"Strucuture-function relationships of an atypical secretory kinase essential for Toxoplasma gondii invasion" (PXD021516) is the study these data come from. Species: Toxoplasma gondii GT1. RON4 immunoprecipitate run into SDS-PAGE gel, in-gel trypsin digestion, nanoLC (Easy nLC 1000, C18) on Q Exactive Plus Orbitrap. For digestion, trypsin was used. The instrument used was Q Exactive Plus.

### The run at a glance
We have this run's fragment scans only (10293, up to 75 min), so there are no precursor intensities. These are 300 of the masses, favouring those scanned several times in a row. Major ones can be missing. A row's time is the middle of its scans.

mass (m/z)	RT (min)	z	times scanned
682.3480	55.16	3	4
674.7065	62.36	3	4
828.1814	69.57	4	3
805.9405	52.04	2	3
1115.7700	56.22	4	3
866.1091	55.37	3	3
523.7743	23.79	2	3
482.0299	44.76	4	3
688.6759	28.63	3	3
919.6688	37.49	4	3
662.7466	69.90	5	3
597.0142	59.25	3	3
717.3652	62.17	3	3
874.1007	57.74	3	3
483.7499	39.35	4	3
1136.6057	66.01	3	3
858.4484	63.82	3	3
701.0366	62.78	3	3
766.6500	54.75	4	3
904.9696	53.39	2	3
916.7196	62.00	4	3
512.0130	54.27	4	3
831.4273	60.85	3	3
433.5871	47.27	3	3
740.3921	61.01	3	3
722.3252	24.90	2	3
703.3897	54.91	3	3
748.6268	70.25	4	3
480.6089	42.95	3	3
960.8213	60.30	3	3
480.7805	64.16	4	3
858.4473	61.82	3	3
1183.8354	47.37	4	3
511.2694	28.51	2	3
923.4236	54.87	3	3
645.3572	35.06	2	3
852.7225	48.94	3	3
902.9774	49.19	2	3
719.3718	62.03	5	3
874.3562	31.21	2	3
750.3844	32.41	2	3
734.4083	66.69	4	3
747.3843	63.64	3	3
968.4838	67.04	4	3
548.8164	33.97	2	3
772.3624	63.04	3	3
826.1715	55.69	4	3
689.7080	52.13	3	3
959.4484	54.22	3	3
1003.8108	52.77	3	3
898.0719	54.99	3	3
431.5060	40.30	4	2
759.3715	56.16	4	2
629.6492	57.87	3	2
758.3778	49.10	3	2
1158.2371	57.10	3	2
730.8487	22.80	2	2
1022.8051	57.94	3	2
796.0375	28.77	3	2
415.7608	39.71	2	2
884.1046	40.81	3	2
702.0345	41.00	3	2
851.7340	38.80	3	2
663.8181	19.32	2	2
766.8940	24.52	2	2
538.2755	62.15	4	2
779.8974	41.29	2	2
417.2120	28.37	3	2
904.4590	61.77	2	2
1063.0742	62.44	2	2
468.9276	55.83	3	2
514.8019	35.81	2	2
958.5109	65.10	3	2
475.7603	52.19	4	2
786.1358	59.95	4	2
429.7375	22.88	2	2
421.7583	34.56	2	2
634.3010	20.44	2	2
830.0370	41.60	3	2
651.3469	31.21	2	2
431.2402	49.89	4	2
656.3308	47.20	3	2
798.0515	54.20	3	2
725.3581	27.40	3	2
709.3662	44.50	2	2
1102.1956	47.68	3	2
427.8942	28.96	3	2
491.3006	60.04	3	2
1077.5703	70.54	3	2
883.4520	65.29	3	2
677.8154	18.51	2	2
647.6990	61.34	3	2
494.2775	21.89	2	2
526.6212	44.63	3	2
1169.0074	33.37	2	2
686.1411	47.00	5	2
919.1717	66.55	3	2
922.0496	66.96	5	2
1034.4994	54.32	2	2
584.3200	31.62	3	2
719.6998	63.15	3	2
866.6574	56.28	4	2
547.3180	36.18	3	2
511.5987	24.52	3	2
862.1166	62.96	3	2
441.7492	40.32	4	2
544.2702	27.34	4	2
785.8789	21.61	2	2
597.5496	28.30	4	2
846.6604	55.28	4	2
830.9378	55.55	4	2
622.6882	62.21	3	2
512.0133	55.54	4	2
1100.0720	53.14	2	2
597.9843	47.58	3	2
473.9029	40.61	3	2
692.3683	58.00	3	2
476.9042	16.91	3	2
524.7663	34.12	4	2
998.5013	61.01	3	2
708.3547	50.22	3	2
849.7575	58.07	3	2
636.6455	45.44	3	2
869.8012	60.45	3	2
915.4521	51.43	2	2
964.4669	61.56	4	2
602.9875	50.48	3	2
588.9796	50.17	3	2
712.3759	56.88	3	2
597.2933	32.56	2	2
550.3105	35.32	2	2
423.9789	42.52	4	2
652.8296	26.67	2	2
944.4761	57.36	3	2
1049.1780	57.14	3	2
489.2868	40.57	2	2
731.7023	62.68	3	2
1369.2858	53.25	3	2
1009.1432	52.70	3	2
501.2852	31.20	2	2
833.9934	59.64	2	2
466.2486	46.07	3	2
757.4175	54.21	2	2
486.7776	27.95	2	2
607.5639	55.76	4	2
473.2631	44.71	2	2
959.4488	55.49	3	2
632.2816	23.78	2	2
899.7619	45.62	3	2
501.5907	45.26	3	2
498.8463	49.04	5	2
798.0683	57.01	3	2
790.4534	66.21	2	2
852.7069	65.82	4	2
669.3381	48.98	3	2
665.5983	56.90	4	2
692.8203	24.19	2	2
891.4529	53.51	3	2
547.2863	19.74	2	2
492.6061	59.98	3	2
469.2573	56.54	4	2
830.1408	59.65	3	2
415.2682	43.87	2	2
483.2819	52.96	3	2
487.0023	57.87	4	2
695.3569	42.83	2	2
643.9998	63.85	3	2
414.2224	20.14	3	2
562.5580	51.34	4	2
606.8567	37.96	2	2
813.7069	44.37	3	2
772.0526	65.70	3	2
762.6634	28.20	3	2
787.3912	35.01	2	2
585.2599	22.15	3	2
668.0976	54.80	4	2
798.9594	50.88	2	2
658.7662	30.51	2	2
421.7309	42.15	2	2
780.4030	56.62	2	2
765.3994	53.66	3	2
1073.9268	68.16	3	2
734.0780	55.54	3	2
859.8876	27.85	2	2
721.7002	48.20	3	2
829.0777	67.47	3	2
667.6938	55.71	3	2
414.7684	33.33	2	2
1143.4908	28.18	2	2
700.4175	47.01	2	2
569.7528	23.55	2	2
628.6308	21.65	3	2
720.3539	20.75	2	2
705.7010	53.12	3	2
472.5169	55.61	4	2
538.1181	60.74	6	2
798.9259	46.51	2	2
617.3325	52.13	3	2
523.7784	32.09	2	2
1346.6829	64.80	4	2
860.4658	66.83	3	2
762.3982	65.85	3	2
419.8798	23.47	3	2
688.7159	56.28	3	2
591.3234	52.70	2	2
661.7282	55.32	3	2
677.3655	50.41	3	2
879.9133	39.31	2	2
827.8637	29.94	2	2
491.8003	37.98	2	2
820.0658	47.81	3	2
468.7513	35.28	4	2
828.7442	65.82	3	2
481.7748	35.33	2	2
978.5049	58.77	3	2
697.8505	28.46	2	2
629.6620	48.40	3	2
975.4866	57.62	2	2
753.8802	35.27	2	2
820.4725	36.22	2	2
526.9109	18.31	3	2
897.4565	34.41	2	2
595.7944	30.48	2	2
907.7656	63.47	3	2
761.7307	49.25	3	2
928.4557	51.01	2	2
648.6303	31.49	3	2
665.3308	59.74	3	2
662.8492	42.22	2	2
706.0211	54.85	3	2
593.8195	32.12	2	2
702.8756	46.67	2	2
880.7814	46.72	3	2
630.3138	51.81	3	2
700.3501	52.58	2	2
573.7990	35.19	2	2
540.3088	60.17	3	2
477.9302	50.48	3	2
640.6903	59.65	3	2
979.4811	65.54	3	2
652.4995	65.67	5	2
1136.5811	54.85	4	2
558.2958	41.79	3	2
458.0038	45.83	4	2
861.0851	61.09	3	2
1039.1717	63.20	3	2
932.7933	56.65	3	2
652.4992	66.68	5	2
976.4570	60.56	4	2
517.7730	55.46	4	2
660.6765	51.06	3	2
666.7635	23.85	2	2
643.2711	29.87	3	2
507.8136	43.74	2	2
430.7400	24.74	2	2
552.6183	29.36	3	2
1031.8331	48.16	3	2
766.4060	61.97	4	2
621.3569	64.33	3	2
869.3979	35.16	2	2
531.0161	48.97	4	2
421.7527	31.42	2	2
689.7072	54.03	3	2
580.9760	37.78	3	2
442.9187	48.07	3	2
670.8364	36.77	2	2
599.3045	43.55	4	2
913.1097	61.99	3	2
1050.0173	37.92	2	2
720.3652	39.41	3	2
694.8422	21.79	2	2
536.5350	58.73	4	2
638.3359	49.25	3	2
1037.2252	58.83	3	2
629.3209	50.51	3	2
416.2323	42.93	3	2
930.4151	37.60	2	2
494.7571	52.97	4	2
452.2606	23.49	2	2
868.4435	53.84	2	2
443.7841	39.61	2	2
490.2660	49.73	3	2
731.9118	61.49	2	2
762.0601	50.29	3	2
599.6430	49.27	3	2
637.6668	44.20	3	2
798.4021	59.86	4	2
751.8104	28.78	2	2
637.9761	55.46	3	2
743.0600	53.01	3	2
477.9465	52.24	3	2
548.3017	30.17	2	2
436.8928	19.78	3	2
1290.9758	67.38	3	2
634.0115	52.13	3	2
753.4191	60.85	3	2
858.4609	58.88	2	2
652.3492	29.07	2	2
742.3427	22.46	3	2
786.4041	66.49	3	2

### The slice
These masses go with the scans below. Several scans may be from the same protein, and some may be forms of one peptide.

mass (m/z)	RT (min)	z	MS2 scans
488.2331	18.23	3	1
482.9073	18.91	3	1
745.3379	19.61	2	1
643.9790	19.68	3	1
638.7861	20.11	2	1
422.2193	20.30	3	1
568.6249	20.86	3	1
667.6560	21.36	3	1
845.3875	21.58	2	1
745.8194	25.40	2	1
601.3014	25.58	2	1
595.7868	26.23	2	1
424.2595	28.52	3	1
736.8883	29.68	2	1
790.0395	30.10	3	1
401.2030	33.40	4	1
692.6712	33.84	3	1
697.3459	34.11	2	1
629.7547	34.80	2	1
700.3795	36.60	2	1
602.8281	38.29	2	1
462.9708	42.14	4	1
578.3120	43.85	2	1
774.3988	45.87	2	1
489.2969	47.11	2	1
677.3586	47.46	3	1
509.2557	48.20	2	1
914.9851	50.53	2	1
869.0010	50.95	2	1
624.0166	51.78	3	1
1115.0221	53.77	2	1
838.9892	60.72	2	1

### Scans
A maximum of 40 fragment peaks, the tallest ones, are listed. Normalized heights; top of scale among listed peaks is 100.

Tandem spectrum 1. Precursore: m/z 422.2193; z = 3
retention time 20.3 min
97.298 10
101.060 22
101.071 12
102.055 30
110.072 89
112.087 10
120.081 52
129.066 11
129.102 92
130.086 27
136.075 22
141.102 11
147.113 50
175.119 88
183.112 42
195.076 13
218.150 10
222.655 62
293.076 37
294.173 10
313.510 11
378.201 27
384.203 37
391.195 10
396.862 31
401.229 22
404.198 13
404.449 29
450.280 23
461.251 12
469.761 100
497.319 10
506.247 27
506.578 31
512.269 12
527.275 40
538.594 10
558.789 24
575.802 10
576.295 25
Proposed peptides:
* NPDHVEELRR - 90%
From: CRAL/TRIO domain-containing protein (TGGT1_203390, S7UVU5)
Fragment ions:
* 175.12 = y1
* 222.66 = y3^2
* 401.23 = y6^2
* 469.76 = y7^2
* 313.51 = y7^3
* 527.28 = y8^2
* 575.80 = y9^2
* 384.20 = y9^3
* 461.25 = y7-NH3^2
* 195.08 = b2-NH3
* 102.06 = imm E
* 110.07 = imm H
* 112.09 = imm R-NH3

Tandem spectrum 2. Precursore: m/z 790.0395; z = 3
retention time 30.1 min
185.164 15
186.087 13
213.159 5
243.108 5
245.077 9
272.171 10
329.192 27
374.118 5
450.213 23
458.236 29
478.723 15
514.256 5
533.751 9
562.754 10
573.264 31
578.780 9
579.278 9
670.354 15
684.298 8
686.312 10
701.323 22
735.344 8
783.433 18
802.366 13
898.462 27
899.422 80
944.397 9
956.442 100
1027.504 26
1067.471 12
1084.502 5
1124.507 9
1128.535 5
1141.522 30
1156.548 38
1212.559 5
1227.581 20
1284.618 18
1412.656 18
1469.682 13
Proposed peptides:
* LVGRDEIDEEAGQGPTQDEGPR - 99%
From: C3H1-type domain-containing protein (TGGT1_306400, S7UHB0)
Fragment ions:
* 272.17 = y2
* 329.19 = y3
* 458.24 = y4
* 573.26 = y5
* 701.32 = y6
* 802.37 = y7
* 899.42 = y8
* 450.21 = y8^2
* 956.44 = y9
* 478.72 = y9^2
* 1084.50 = y10
* 1141.52 = y11
* 1212.56 = y12
* 213.16 = b2
* 670.35 = b6
* 783.43 = b7
* 898.46 = b8
* 1027.50 = b9
* 514.26 = b9^2
* 1156.55 = b10
* 578.78 = b10^2
* 1227.58 = b11
* 1284.62 = b12
* 1412.66 = b13
* 1469.68 = b14
* 735.34 = b14^2
* 684.30 = y6-NH3
* 1067.47 = y10-NH3
* 533.75 = y10-H2O^2
* 1124.51 = y11-NH3
* 562.75 = y11-NH3^2
* 185.16 = a2
* 186.09 = GQ internal
* 243.11 = GQG internal
* 245.08 = DE internal
* 374.12 = DEE internal
* 579.28 = b10^2 13C

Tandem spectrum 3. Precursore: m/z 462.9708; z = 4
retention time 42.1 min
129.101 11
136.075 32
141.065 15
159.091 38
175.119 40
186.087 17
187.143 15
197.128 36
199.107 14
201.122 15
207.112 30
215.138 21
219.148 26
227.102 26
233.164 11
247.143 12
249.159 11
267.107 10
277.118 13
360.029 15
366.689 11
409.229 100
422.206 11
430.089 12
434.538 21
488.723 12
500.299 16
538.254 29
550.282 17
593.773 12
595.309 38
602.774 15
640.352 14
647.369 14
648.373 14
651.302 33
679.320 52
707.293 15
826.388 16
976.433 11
Proposed peptides:
* ELASFPEVDEHWPHR - 99%
From: Vacuolar zinc transporter TgZnT (TGGT1_251630, S7V0D3)
Fragment ions:
* 175.12 = y1
* 409.23 = y3
* 595.31 = y4
* 199.11 = y4^3
* 366.69 = y5^2
* 976.43 = y7
* 488.72 = y7^2
* 538.25 = y8^2
* 602.77 = y9^2
* 651.30 = y10^2
* 434.54 = y10^3
* 422.21 = y6-H2O^2
* 593.77 = y9-H2O^2
* 215.14 = a2
* 227.10 = PE internal
* 267.11 = EH internal
* 707.29 = PEVDEH internal
* 159.09 = imm W

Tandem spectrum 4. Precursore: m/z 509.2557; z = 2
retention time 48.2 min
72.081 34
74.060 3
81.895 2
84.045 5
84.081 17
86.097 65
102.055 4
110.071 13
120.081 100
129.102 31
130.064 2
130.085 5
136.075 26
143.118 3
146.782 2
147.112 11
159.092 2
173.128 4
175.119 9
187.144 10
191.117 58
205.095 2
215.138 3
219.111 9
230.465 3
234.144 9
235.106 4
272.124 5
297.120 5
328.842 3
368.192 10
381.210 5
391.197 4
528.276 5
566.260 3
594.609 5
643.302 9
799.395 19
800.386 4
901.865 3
Proposed peptides:
* AFGVDFFSK - 99%
From: HEAT repeat-containing protein (TGGT1_315670, S7W129)
Fragment ions:
* 147.11 = y1
* 234.14 = y2
* 381.21 = y3
* 528.28 = y4
* 643.30 = y5
* 799.40 = y7
* 219.11 = b2
* 129.10 = y1-H2O
* 130.09 = y1-NH3
* 391.20 = y7-H2O^2
* 191.12 = a2
* 205.10 = FG internal
* 235.11 = FS internal
* 272.12 = GVD internal
* 72.08 = imm V
* 84.08 = imm K-NH3
* 120.08 = imm F

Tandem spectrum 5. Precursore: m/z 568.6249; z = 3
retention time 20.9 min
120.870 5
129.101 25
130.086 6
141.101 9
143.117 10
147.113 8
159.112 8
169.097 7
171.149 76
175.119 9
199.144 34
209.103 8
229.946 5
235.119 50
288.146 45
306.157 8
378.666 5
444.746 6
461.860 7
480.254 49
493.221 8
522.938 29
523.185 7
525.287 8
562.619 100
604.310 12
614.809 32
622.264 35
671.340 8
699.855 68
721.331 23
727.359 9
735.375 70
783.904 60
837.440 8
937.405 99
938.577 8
Proposed peptides:
* HPAGLGPDAQRPGSTSR - 99%
From: C3H1-type domain-containing protein (TGGT1_306400, S7UHB0)
Fragment ions:
* 175.12 = y1
* 604.31 = y6
* 480.25 = y9^2
* 614.81 = y12^2
* 699.86 = y14^2
* 735.38 = y15^2
* 783.90 = y16^2
* 522.94 = y16^3
* 235.12 = b2
* 306.16 = b3
* 671.34 = b14^2
* 288.15 = b3-H2O
* 727.36 = b8-H2O
* 562.62 = p-H2O^3
* 141.10 = PA-CO internal
* 169.10 = PA internal

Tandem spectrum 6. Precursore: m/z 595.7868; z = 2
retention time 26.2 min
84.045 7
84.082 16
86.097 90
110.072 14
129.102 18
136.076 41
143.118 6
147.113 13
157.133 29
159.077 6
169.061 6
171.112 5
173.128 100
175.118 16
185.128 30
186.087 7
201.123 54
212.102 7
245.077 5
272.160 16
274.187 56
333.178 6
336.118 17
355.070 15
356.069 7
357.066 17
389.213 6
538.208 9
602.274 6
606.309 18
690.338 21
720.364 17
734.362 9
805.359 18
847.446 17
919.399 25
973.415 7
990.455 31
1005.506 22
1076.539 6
Proposed peptides:
* SLANDSDVDVR - 99%
From: HEAT repeat-containing protein (TGGT1_315670, S7W129)
Fragment ions:
* 175.12 = y1
* 274.19 = y2
* 389.21 = y3
* 690.34 = y6
* 805.36 = y7
* 990.46 = y9
* 201.12 = b2
* 272.16 = b3
* 973.42 = y9-NH3
* 173.13 = a2
* 157.13 = LA-CO internal
* 185.13 = LA internal
* 186.09 = AN internal
* 86.10 = imm L/I

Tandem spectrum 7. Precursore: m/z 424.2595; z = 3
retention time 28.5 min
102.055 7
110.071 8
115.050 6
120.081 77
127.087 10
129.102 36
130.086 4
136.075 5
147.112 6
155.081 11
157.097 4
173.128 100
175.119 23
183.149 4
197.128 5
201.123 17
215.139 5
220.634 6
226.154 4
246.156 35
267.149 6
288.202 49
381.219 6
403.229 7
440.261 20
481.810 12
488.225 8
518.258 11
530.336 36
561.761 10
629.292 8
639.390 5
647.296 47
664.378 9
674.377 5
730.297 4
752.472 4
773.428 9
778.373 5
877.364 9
Proposed peptides:
* GGPPPLLAKPAPR - 99%
From: CRAL/TRIO domain-containing protein (TGGT1_203390, S7UVU5)
Fragment ions:
* 175.12 = y1
* 440.26 = y4
* 220.63 = y4^2
* 639.39 = y6
* 752.47 = y7
* 481.81 = y9^2
* 530.34 = y10^2
* 115.05 = b2

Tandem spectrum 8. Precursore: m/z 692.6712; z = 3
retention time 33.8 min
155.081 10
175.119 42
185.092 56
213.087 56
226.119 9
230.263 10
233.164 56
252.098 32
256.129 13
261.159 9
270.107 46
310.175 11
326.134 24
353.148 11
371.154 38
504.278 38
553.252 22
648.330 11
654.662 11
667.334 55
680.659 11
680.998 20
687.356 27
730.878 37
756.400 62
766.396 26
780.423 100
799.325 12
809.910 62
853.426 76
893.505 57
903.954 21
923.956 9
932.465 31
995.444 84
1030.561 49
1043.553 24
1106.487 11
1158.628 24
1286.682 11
Proposed peptides:
* DPGTSSASSQQHILYTVER - 99%
From: CRAL/TRIO domain-containing protein (TGGT1_203390, S7UVU5)
Fragment ions:
* 175.12 = y1
* 504.28 = y4
* 667.33 = y5
* 780.42 = y6
* 893.51 = y7
* 1030.56 = y8
* 1158.63 = y9
* 1286.68 = y10
* 687.36 = y11^2
* 730.88 = y12^2
* 766.40 = y13^2
* 809.91 = y14^2
* 853.43 = y15^2
* 903.95 = y16^2
* 932.47 = y17^2
* 213.09 = b2
* 270.11 = b3
* 371.15 = b4
* 923.96 = y17-NH3^2
* 252.10 = b3-H2O
* 353.15 = b4-H2O
* 185.09 = a2
* 155.08 = PG internal
* 256.13 = PGT internal

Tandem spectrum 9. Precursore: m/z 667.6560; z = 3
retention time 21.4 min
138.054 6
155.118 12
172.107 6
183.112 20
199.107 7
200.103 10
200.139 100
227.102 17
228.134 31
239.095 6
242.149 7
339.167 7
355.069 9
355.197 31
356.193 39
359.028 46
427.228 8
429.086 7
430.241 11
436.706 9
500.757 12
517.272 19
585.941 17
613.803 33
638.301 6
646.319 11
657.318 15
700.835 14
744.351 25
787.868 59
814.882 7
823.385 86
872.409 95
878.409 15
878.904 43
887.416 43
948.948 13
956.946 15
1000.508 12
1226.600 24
Proposed peptides:
* NLQASSSSPEKPEESPASR - 99%
From: Vacuolar zinc transporter TgZnT (TGGT1_251630, S7V0D3)
Fragment ions:
* 430.24 = y4
* 517.27 = y5
* 646.32 = y6
* 436.71 = y8^2
* 1000.51 = y9
* 500.76 = y9^2
* 657.32 = y12^2
* 700.84 = y13^2
* 744.35 = y14^2
* 787.87 = y15^2
* 823.39 = y16^2
* 887.42 = y17^2
* 228.13 = b2
* 356.19 = b3
* 427.23 = b4
* 872.41 = b9
* 1226.60 = b12
* 613.80 = b12^2
* 878.41 = y17-H2O^2
* 878.90 = y17-NH3^2
* 339.17 = b3-NH3
* 200.14 = a2
* 172.11 = QA-CO internal
* 199.11 = PE-CO internal
* 200.10 = QA internal
* 227.10 = PE internal
* 242.15 = LQ internal
* 355.20 = PEK internal

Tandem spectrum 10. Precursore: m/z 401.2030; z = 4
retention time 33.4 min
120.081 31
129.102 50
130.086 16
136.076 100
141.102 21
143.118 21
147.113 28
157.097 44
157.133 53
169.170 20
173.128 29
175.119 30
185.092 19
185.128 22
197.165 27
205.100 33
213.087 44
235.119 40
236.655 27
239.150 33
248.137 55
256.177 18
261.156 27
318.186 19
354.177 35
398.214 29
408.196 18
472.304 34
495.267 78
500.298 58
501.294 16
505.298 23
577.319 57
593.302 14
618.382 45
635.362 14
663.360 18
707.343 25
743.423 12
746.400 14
Proposed peptides:
* VRPFYTMPDPHNK - 99%
From: aspartate--tRNA ligase (TGGT1_202530, S7WAH7)
Fragment ions:
* 147.11 = y1
* 261.16 = y2
* 398.21 = y3
* 495.27 = y4
* 248.14 = y4^2
* 707.34 = y6
* 354.18 = y6^2
* 256.18 = b2
* 500.30 = b4
* 663.36 = b5
* 129.10 = y1-H2O
* 130.09 = y1-NH3
* 239.15 = b2-NH3
* 120.08 = b2-NH3^2
* 746.40 = b6-H2O
* 472.30 = a4
* 635.36 = a5
* 185.09 = PD-CO internal
* 213.09 = PD internal
* 235.12 = PH internal
* 136.08 = imm Y

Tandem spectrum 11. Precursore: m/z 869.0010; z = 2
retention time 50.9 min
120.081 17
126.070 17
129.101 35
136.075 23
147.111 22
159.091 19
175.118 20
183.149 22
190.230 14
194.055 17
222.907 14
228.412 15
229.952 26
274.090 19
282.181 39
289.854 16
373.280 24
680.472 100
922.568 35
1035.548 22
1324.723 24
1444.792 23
Proposed peptides:
* VTVLC[Carbamidomethyl]LENGAPPILIK - 90%
From: Transmembrane protein (TGGT1_254470, S7VVL5)
Fragment ions:
* 147.11 = y1
* 373.28 = y3
* 680.47 = y6
* 922.57 = y9
* 1324.72 = y12
* 129.10 = y1-H2O
* 282.18 = b3-H2O

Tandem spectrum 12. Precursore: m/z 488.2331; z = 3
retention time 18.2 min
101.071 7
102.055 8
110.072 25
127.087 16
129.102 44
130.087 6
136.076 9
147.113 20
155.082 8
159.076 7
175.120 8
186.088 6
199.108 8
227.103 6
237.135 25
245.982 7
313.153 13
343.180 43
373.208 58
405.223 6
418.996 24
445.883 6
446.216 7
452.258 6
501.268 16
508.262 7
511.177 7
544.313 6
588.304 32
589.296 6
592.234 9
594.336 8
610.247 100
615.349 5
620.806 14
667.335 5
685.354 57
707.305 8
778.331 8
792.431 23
Proposed peptides:
* VHEEDPAPSGAPEK - 99%
From: Palmitoyltransferase (TGGT1_249380, S7WGH8)
Fragment ions:
* 147.11 = y1
* 373.21 = y3
* 501.27 = y5
* 588.30 = y6
* 685.35 = y7
* 343.18 = y7^2
* 237.14 = b2
* 610.25 = b5
* 707.31 = b6
* 778.33 = b7
* 129.10 = y1-H2O
* 130.09 = y1-NH3
* 667.34 = y7-H2O
* 592.23 = b5-H2O
* 199.11 = PE-CO internal
* 227.10 = PE internal
* 313.15 = APSG internal
* 511.18 = HEED internal
* 102.06 = imm E
* 110.07 = imm H

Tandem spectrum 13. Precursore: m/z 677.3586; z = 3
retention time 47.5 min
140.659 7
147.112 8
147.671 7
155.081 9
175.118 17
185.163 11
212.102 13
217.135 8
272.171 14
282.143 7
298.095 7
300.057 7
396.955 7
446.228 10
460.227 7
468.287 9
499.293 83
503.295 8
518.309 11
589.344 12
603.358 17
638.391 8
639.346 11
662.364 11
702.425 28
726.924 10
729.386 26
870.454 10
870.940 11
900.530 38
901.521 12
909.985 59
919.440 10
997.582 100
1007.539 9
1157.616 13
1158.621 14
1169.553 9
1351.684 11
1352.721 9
Proposed peptides:
* GGPPSGLLGHC[Carbamidomethyl]PPTLAFVPR - 99%
From: RNA recognition motif-containing protein (TGGT1_305850, A0A125YMV7)
Fragment ions:
* 175.12 = y1
* 272.17 = y2
* 518.31 = y4
* 589.34 = y5
* 702.43 = y6
* 900.53 = y8
* 997.58 = y9
* 499.29 = y9^2
* 1157.62 = y10
* 1351.68 = y12
* 909.99 = y17^2
* 639.35 = y18^3
* 212.10 = b3
* 870.94 = b18-H2O^2
* 155.08 = GP internal
* 282.14 = PPS internal
* 298.10 = HC[Carbamidomethyl] internal
* 1158.62 = y10 13C

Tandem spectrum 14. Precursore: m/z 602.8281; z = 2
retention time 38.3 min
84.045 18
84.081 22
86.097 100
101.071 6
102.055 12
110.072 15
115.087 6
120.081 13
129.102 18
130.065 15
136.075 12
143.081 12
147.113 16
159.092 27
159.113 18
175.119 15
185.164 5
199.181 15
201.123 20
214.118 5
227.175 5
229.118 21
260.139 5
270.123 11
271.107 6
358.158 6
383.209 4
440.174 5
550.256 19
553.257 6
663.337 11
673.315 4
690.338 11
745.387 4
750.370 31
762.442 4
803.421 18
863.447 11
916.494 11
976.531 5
Proposed peptides:
* EVLLSLGSSSGR - 99%
From: Uncharacterized protein (TGGT1_224980, S7W520)
Fragment ions:
* 175.12 = y1
* 550.26 = y6
* 663.34 = y7
* 750.37 = y8
* 863.45 = y9
* 976.53 = y10
* 229.12 = b2
* 102.06 = a1
* 201.12 = a2
* 199.18 = LL-CO internal
* 227.18 = LL internal
* 84.05 = imm E-H2O
* 86.10 = imm L/I

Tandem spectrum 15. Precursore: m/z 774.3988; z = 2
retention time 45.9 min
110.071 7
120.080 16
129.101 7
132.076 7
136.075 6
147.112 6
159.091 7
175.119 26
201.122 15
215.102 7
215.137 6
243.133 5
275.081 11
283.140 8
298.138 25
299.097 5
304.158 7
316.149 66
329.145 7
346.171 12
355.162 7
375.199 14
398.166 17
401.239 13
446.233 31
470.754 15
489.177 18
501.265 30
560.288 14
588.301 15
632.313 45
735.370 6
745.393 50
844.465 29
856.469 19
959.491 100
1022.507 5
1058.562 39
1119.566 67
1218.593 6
Proposed peptides:
* LSDLPSSLFSPEQK - 99%
From: CRAL/TRIO domain-containing protein (TGGT1_203390, S7UVU5)
Fragment ions:
* 147.11 = y1
* 501.27 = y4
* 588.30 = y5
* 735.37 = y6
* 1022.51 = y9
* 1119.57 = y10
* 560.29 = y10^2
* 201.12 = b2
* 316.15 = b3
* 129.10 = y1-H2O
* 298.14 = b3-H2O
* 355.16 = PEQ internal
* 120.08 = imm F
Likely also present: VDNC[Carbamidomethyl]VDVLWAAER, charge 2, m/z 773.87; its peaks: y1 175.12, b2 215.10, y2 304.16, b3 329.15, y3 375.20, y4 446.23, b4 489.18, y5 632.31, y6 745.39, y7 844.47, y8 959.49, y9 1058.56, y10 1218.59

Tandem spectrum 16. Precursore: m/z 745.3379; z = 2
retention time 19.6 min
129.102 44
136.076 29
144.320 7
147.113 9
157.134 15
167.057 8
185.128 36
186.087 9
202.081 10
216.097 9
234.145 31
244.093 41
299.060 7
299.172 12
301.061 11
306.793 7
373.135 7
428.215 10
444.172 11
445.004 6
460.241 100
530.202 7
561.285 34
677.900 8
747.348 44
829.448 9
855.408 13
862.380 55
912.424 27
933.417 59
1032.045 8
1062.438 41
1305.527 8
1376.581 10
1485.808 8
Proposed peptides:
* LANEEADGETPESK - 99%
From: tRNA pseudouridine synthase (TGGT1_224200, S7UW42)
Fragment ions:
* 147.11 = y1
* 234.15 = y2
* 460.24 = y4
* 561.29 = y5
* 747.35 = y7
* 862.38 = y8
* 933.42 = y9
* 1376.58 = y13
* 185.13 = b2
* 299.17 = b3
* 428.22 = b4
* 129.10 = y1-H2O
* 157.13 = a2
* 186.09 = AN internal
* 216.10 = NE-CO internal
* 244.09 = NE internal
* 373.14 = NEE internal
* 444.17 = ANEE internal

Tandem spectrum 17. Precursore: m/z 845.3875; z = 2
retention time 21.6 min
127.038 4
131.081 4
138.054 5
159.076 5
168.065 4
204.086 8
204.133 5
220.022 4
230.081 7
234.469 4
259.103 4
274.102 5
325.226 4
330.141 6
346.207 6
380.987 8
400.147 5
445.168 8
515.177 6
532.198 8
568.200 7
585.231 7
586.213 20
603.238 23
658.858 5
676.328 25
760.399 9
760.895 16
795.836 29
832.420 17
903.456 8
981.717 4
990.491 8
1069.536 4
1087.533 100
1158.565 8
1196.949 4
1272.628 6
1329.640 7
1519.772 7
Proposed peptides:
* SADSGNAPSAGVSGADAAGK - 99%
From: Uncharacterized protein (TGGT1_224980, S7W520)
Fragment ions:
* 204.13 = y2
* 346.21 = y4
* 676.33 = y8
* 832.42 = y10
* 903.46 = y11
* 990.49 = y12
* 1087.53 = y13
* 1158.57 = y14
* 1272.63 = y15
* 1329.64 = y16
* 159.08 = b2
* 274.10 = b3
* 532.20 = b6
* 603.24 = b7
* 1069.54 = y13-H2O
* 400.15 = b5-H2O
* 515.18 = b6-NH3
* 585.23 = b7-H2O
* 586.21 = b7-NH3
* 131.08 = a2
* 259.10 = SGN internal
* 330.14 = SGNA internal

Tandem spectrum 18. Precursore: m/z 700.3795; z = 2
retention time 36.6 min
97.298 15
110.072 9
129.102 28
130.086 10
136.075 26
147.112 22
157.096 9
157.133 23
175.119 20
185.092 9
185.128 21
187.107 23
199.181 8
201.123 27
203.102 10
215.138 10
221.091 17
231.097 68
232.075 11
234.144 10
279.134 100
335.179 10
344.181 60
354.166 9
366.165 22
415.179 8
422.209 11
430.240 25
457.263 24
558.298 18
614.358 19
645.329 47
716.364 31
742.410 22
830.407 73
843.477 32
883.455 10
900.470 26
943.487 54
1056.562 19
Proposed peptides:
* TELLLNASGAPTGR - 99%
From: RNA recognition motif-containing protein (TGGT1_305850, A0A125YMV7)
Fragment ions:
* 175.12 = y1
* 430.24 = y4
* 558.30 = y6
* 645.33 = y7
* 716.36 = y8
* 830.41 = y9
* 943.49 = y10
* 1056.56 = y11
* 231.10 = b2
* 344.18 = b3
* 457.26 = b4
* 203.10 = a2

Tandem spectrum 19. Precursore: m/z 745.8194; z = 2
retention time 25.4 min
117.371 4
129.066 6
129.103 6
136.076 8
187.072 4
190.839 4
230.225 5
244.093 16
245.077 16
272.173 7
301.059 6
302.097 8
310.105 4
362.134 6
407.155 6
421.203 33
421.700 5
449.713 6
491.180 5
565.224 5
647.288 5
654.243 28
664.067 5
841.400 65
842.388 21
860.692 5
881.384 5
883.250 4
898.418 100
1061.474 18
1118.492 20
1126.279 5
Proposed peptides:
* GADEGYGPPC[Carbamidomethyl]GSAPR - 99%
From: Uncharacterized protein (TGGT1_320010, S7VT14)
Fragment ions:
* 272.17 = y2
* 647.29 = y6
* 841.40 = y8
* 421.20 = y8^2
* 898.42 = y9
* 449.71 = y9^2
* 1061.47 = y10
* 1118.49 = y11
* 129.07 = b2
* 244.09 = b3
* 881.38 = y9-NH3
* 187.07 = AD internal
* 245.08 = DE internal
* 302.10 = DEG internal
* 407.16 = EGYG internal
* 136.08 = imm Y

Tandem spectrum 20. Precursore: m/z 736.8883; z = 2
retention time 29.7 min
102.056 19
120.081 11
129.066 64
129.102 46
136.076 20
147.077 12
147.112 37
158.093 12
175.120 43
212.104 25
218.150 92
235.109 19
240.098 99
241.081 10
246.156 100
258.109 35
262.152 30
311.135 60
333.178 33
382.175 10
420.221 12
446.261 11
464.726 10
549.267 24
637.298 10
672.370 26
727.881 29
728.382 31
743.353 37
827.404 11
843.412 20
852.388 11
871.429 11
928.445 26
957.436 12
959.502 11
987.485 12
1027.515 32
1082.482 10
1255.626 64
Proposed peptides:
* ERQETVQGVLDAK - 95%
From: aspartate--tRNA ligase (TGGT1_202530, S7WAH7)
Fragment ions:
* 147.11 = y1
* 218.15 = y2
* 333.18 = y3
* 446.26 = y4
* 672.37 = y12^2
* 871.43 = b7
* 928.45 = b8
* 464.73 = b8^2
* 1027.52 = b9
* 1255.63 = b11
* 129.10 = y1-H2O
* 102.06 = a1
* 727.88 = p-H2O^2
* 728.38 = p-NH3^2

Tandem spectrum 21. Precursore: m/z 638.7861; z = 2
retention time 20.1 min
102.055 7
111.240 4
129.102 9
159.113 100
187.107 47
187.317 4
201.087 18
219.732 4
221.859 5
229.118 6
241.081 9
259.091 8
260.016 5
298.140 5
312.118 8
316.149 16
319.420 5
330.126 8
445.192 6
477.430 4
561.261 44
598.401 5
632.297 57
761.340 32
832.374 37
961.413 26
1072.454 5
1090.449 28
Proposed peptides:
* SVEEAEAGEREA - 99%
From: CRAL/TRIO domain-containing protein (TGGT1_203390, S7UVU5)
Fragment ions:
* 561.26 = y5
* 632.30 = y6
* 761.34 = y7
* 832.37 = y8
* 961.41 = y9
* 187.11 = b2
* 316.15 = b3
* 445.19 = b4
* 201.09 = y2-H2O
* 1072.45 = y10-H2O
* 298.14 = b3-H2O
* 159.11 = a2
* 229.12 = VE internal
* 241.08 = EE-H2O internal
* 259.09 = EE internal
* 312.12 = EEA-H2O internal
* 330.13 = EEA internal
* 102.06 = imm E

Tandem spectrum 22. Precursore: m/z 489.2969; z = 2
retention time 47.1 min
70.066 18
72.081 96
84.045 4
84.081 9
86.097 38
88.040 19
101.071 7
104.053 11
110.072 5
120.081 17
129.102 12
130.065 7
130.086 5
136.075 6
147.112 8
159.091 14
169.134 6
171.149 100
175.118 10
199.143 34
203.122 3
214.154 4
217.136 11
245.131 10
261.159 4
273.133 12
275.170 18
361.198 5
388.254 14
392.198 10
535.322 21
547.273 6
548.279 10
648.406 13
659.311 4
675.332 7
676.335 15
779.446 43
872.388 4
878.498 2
Proposed peptides:
* VVMLFLGAK - 99%
From: aspartate--tRNA ligase (TGGT1_202530, S7WAH7)
Fragment ions:
* 147.11 = y1
* 275.17 = y3
* 388.25 = y4
* 535.32 = y5
* 648.41 = y6
* 779.45 = y7
* 199.14 = b2
* 129.10 = y1-H2O
* 130.09 = y1-NH3
* 171.15 = a2
* 217.14 = ML-CO internal
* 245.13 = ML internal
* 261.16 = LF internal
* 392.20 = MLF internal
* 72.08 = imm V
* 84.08 = imm K-NH3
* 86.10 = imm L/I
* 104.05 = imm M
* 120.08 = imm F

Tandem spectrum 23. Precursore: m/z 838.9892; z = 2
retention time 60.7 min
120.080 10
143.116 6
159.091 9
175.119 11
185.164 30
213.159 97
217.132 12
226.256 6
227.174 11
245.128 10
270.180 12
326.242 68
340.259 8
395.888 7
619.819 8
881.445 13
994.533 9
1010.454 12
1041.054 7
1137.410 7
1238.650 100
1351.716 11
Proposed peptides:
* VLLLPFLQSYQLSR - 90%
From: HEAT repeat-containing protein (TGGT1_315670, S7W129)
Fragment ions:
* 175.12 = y1
* 881.45 = y7
* 994.53 = y8
* 1238.65 = y10
* 619.82 = y10^2
* 1351.72 = y11
* 213.16 = b2
* 326.24 = b3
* 245.13 = y2-NH3
* 185.16 = a2
* 227.17 = LL internal
* 340.26 = LLL internal
* 120.08 = imm F

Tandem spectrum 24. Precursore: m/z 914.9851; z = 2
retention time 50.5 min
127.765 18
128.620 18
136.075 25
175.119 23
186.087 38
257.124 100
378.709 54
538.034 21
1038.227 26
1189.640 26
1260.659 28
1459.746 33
Proposed peptides:
* ANAIAQAAETVSAEELLK - 90%
From: Uncharacterized protein (TGGT1_224980, S7W520)
Fragment ions:
* 1189.64 = y11
* 1260.66 = y12
* 1459.75 = y14
* 186.09 = b2
* 257.12 = b3

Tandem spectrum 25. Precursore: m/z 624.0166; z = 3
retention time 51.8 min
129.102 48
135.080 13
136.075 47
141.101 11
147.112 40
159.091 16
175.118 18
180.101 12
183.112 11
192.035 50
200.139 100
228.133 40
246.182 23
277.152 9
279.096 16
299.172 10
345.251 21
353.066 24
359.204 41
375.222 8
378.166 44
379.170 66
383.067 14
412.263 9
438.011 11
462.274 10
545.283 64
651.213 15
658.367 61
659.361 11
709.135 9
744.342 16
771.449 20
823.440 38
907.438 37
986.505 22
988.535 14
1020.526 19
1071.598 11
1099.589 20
Proposed peptides:
* GVVRPNAEYLLLWPSR - 99%
From: Uncharacterized protein (TGGT1_320010, S7VT14)
Fragment ions:
* 175.12 = y1
* 359.20 = y3
* 545.28 = y4
* 658.37 = y5
* 771.45 = y6
* 412.26 = b4
* 823.44 = b8
* 986.51 = b9
* 1099.59 = b10
* 129.10 = a2
* 1071.60 = a10
* 136.08 = imm Y
* 159.09 = imm W

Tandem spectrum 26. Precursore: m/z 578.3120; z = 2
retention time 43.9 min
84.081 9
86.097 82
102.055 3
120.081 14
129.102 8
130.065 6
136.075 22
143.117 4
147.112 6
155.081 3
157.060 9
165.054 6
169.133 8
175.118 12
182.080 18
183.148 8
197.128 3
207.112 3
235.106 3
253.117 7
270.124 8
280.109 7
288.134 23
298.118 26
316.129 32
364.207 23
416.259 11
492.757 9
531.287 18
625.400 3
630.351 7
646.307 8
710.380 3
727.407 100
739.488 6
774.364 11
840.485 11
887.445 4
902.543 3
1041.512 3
Proposed peptides:
* EWIPVDQLR - 99%
From: aspartate--tRNA ligase (TGGT1_202530, S7WAH7)
Fragment ions:
* 175.12 = y1
* 416.26 = y3
* 531.29 = y4
* 630.35 = y5
* 727.41 = y6
* 364.21 = y6^2
* 840.49 = y7
* 316.13 = b2
* 710.38 = y6-NH3
* 298.12 = b2-H2O
* 102.06 = a1
* 288.13 = a2
* 169.13 = PV-CO internal
* 197.13 = PV internal
* 86.10 = imm L/I

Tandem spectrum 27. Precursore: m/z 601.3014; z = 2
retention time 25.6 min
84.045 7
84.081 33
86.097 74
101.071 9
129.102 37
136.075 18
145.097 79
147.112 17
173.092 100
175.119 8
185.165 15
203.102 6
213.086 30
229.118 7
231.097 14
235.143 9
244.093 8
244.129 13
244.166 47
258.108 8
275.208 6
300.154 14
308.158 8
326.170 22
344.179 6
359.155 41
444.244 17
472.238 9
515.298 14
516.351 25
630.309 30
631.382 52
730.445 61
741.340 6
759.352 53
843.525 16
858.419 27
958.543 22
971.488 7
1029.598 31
Proposed peptides:
* ETLVEGEAEPK - 99%
From: Uncharacterized protein (TGGT1_320010, S7VT14)
Fragment ions:
* 147.11 = y1
* 244.17 = y2
* 444.24 = y4
* 630.31 = y6
* 759.35 = y7
* 858.42 = y8
* 231.10 = b2
* 344.18 = b3
* 129.10 = y1-H2O
* 741.34 = y7-H2O
* 213.09 = b2-H2O
* 326.17 = b3-H2O
* 203.10 = a2
* 258.11 = GEA internal
* 84.05 = imm E-H2O
* 84.08 = imm K-NH3
* 86.10 = imm L/I

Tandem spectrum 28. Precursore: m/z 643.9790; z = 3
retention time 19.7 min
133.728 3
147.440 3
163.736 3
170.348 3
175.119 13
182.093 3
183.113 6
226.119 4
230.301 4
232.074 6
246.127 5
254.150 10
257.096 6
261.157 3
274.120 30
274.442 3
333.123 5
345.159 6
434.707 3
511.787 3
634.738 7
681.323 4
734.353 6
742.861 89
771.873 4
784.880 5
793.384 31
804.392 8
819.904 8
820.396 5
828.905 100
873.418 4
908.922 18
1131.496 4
Proposed peptides:
* LC[Carbamidomethyl]ATPQSRPDTNAQSQR - 90%
From: Uncharacterized protein (TGGT1_305510, S7VQK6)
Fragment ions:
* 175.12 = y1
* 804.39 = y7
* 742.86 = y13^2
* 793.38 = y14^2
* 828.91 = y15^2
* 908.92 = y16^2
* 274.12 = b2
* 345.16 = b3
* 734.35 = y13-NH3^2
* 784.88 = y14-NH3^2
* 819.90 = y15-H2O^2
* 820.40 = y15-NH3^2
* 246.13 = a2
* 226.12 = PQ internal
* 232.07 = C[Carbamidomethyl]A internal
* 333.12 = C[Carbamidomethyl]AT internal

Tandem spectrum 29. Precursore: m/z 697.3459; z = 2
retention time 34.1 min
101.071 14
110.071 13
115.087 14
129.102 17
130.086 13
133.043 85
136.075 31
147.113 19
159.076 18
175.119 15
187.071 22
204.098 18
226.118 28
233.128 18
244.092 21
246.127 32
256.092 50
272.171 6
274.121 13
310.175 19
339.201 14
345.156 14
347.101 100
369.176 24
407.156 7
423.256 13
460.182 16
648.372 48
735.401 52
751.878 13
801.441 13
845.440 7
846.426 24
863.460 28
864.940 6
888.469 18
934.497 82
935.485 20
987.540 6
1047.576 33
Proposed peptides:
* DAC[Carbamidomethyl]LAQSPQLYK - 99%
From: aspartate--tRNA ligase (TGGT1_202530, S7WAH7)
Fragment ions:
* 147.11 = y1
* 310.18 = y2
* 423.26 = y3
* 648.37 = y5
* 735.40 = y6
* 863.46 = y7
* 934.50 = y8
* 1047.58 = y9
* 187.07 = b2
* 347.10 = b3
* 460.18 = b4
* 129.10 = y1-H2O
* 130.09 = y1-NH3
* 845.44 = y7-H2O
* 846.43 = y7-NH3
* 159.08 = a2
* 226.12 = PQ internal
* 246.13 = C[Carbamidomethyl]L-CO internal
* 274.12 = C[Carbamidomethyl]L internal
* 339.20 = PQL internal
* 345.16 = AC[Carbamidomethyl]L internal
* 101.07 = imm Q
* 133.04 = imm C(cam)
* 136.08 = imm Y

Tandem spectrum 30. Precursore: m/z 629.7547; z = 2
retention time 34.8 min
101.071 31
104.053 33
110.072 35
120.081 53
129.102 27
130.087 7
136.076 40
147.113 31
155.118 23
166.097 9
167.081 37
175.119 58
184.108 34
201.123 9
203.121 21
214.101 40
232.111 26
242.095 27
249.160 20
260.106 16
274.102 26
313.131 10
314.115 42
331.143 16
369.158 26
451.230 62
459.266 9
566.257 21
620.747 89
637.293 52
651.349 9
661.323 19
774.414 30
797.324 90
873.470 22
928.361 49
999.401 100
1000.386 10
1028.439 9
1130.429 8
Proposed peptides:
* QMAMC[Carbamidomethyl]ADFER - 99%
From: aspartate--tRNA ligase (TGGT1_202530, S7WAH7)
Fragment ions:
* 175.12 = y1
* 451.23 = y3
* 566.26 = y4
* 637.29 = y5
* 797.32 = y6
* 928.36 = y7
* 999.40 = y8
* 260.11 = b2
* 331.14 = b3
* 242.10 = b2-H2O
* 313.13 = b3-H2O
* 314.12 = b3-NH3
* 101.07 = a1
* 232.11 = a2
* 620.75 = p-H2O^2
* 104.05 = imm M
* 120.08 = imm F

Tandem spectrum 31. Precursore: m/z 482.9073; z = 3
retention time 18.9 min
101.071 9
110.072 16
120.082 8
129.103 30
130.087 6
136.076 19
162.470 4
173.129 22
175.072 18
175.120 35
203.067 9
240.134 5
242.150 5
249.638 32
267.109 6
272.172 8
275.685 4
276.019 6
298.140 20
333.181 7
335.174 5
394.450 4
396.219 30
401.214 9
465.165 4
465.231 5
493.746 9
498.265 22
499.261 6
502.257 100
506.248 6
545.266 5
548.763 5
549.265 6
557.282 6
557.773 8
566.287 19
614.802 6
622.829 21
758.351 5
Proposed peptides:
* DSLQPDRHPPER - 99%
From: Palmitoyltransferase (TGGT1_249380, S7WGH8)
Fragment ions:
* 175.12 = y1
* 401.21 = y3
* 498.27 = y4
* 249.64 = y4^2
* 396.22 = y6^2
* 502.26 = y8^2
* 566.29 = y9^2
* 622.83 = y10^2
* 203.07 = b2
* 493.75 = y8-NH3^2
* 557.28 = y9-H2O^2
* 557.77 = y9-NH3^2
* 298.14 = b3-H2O
* 175.07 = a2
* 242.15 = LQ internal
* 506.25 = PDRH internal
* 101.07 = imm Q
* 110.07 = imm H

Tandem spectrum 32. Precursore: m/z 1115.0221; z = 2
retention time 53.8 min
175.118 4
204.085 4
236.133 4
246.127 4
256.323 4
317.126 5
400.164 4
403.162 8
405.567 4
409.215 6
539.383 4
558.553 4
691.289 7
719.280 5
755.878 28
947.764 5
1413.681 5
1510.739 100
Proposed peptides:
* C[Carbamidomethyl]LEC[Carbamidomethyl]GVPPSSIQTYIDSFR - 90%
From: aspartate--tRNA ligase (TGGT1_202530, S7WAH7)
Fragment ions:
* 175.12 = y1
* 409.22 = y3
* 1413.68 = y12
* 1510.74 = y13
* 755.88 = y13^2
* 403.16 = b3
* 719.28 = b6
* 246.13 = a2
* 691.29 = a6
* 317.13 = C[Carbamidomethyl]GV internal

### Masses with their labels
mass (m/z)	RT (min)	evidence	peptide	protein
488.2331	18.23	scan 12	VHEEDPAPSGAPEK	Palmitoyltransferase (S7WGH8)
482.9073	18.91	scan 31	DSLQPDRHPPER	Palmitoyltransferase (S7WGH8)
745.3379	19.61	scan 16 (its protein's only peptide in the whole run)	LANEEADGETPESK	tRNA pseudouridine synthase (S7UW42) (rests on one peptide)
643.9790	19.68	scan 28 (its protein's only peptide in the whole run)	LC[Carbamidomethyl]ATPQSRPDTNAQSQR	Uncharacterized protein (S7VQK6) (rests on one peptide)
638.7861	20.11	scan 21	SVEEAEAGEREA	CRAL/TRIO domain-containing protein (S7UVU5)
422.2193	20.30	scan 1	NPDHVEELRR	CRAL/TRIO domain-containing protein (S7UVU5)
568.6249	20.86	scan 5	HPAGLGPDAQRPGSTSR	C3H1-type domain-containing protein (S7UHB0)
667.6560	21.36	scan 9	NLQASSSSPEKPEESPASR	TGGT1_251630
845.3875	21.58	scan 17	SADSGNAPSAGVSGADAAGK	Uncharacterized protein (S7W520)
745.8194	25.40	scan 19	GADEGYGPPC[Carbamidomethyl]GSAPR	Uncharacterized protein (S7VT14)
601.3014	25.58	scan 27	ETLVEGEAEPK	Uncharacterized protein (S7VT14)
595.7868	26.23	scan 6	SLANDSDVDVR	HEAT repeat-containing protein (S7W129)
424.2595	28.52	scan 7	GGPPPLLAKPAPR	CRAL/TRIO domain-containing protein (S7UVU5)
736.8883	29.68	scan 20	ERQETVQGVLDAK	aspartate--tRNA ligase (S7WAH7)
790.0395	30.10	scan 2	LVGRDEIDEEAGQGPTQDEGPR	C3H1-type domain-containing protein (S7UHB0)
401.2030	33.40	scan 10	VRPFYTMPDPHNK	aspartate--tRNA ligase (S7WAH7)
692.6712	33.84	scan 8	DPGTSSASSQQHILYTVER	CRAL/TRIO domain-containing protein (S7UVU5)
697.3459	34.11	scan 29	DAC[Carbamidomethyl]LAQSPQLYK	aspartate--tRNA ligase (S7WAH7)
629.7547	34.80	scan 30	QMAMC[Carbamidomethyl]ADFER	aspartate--tRNA ligase (S7WAH7)
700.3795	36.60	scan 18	TELLLNASGAPTGR	RNA recognition motif-containing protein (A0A125YMV7)
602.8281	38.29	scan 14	EVLLSLGSSSGR	Uncharacterized protein (S7W520)
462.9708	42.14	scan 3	ELASFPEVDEHWPHR	TGGT1_251630
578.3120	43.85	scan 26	EWIPVDQLR	aspartate--tRNA ligase (S7WAH7)
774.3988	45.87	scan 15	LSDLPSSLFSPEQK	CRAL/TRIO domain-containing protein (S7UVU5)
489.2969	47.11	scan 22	VVMLFLGAK	aspartate--tRNA ligase (S7WAH7)
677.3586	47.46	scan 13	GGPPSGLLGHC[Carbamidomethyl]PPTLAFVPR	RNA recognition motif-containing protein (A0A125YMV7)
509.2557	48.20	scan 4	AFGVDFFSK	HEAT repeat-containing protein (S7W129)
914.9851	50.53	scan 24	ANAIAQAAETVSAEELLK	Uncharacterized protein (S7W520)
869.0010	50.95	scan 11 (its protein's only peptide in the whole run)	VTVLC[Carbamidomethyl]LENGAPPILIK	Transmembrane protein (S7VVL5) (rests on one peptide)
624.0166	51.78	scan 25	GVVRPNAEYLLLWPSR	Uncharacterized protein (S7VT14)
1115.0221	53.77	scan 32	C[Carbamidomethyl]LEC[Carbamidomethyl]GVPPSSIQTYIDSFR	aspartate--tRNA ligase (S7WAH7)
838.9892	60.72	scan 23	VLLLPFLQSYQLSR	HEAT repeat-containing protein (S7W129)

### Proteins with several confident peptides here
- Scans 1, 7, 8, 15 and 21: 5 peptides of CRAL/TRIO domain-containing protein (TGGT1_203390, S7UVU5). These scans cover residues 77-103, 265-283, 370-379 and 445-456 of its 456 residues.
- Scans 2 and 5: 2 peptides of C3H1-type domain-containing protein (TGGT1_306400, S7UHB0). These scans cover residues 271-292 and 410-426 of its 1403 residues.
- Scans 3 and 9: 2 peptides of Vacuolar zinc transporter TgZnT (TGGT1_251630, S7V0D3). These scans cover residues 387-401 and 620-638 of its 896 residues.
- Scans 4, 6 and 23: 3 peptides of HEAT repeat-containing protein (TGGT1_315670, S7W129). These scans cover residues 50-63, 584-592 and 744-754 of its 766 residues.
- Scans 10, 20, 22, 26, 29, 30 and 32: 7 peptides of aspartate--tRNA ligase (TGGT1_202530, S7WAH7). These scans cover residues 315-323, 352-364, 511-532, 670-682, 714-732 and 748-756 of its 773 residues.
- Scans 12 and 31: 2 peptides of Palmitoyltransferase (TGGT1_249380, S7WGH8). These scans cover residues 339-352 and 400-411 of its 465 residues.
- Scans 13 and 18: 2 peptides of RNA recognition motif-containing protein (TGGT1_305850, A0A125YMV7). These scans cover residues 230-249 and 326-339 of its 372 residues.
- Scans 14, 17 and 24: 3 peptides of Uncharacterized protein (TGGT1_224980, S7W520). These scans cover residues 40-51, 56-73 and 303-322 of its 1132 residues.
- Scans 19, 25 and 27: 3 peptides of Uncharacterized protein (TGGT1_320010, S7VT14). These scans cover residues 118-133, 214-224 and 465-479 of its 964 residues.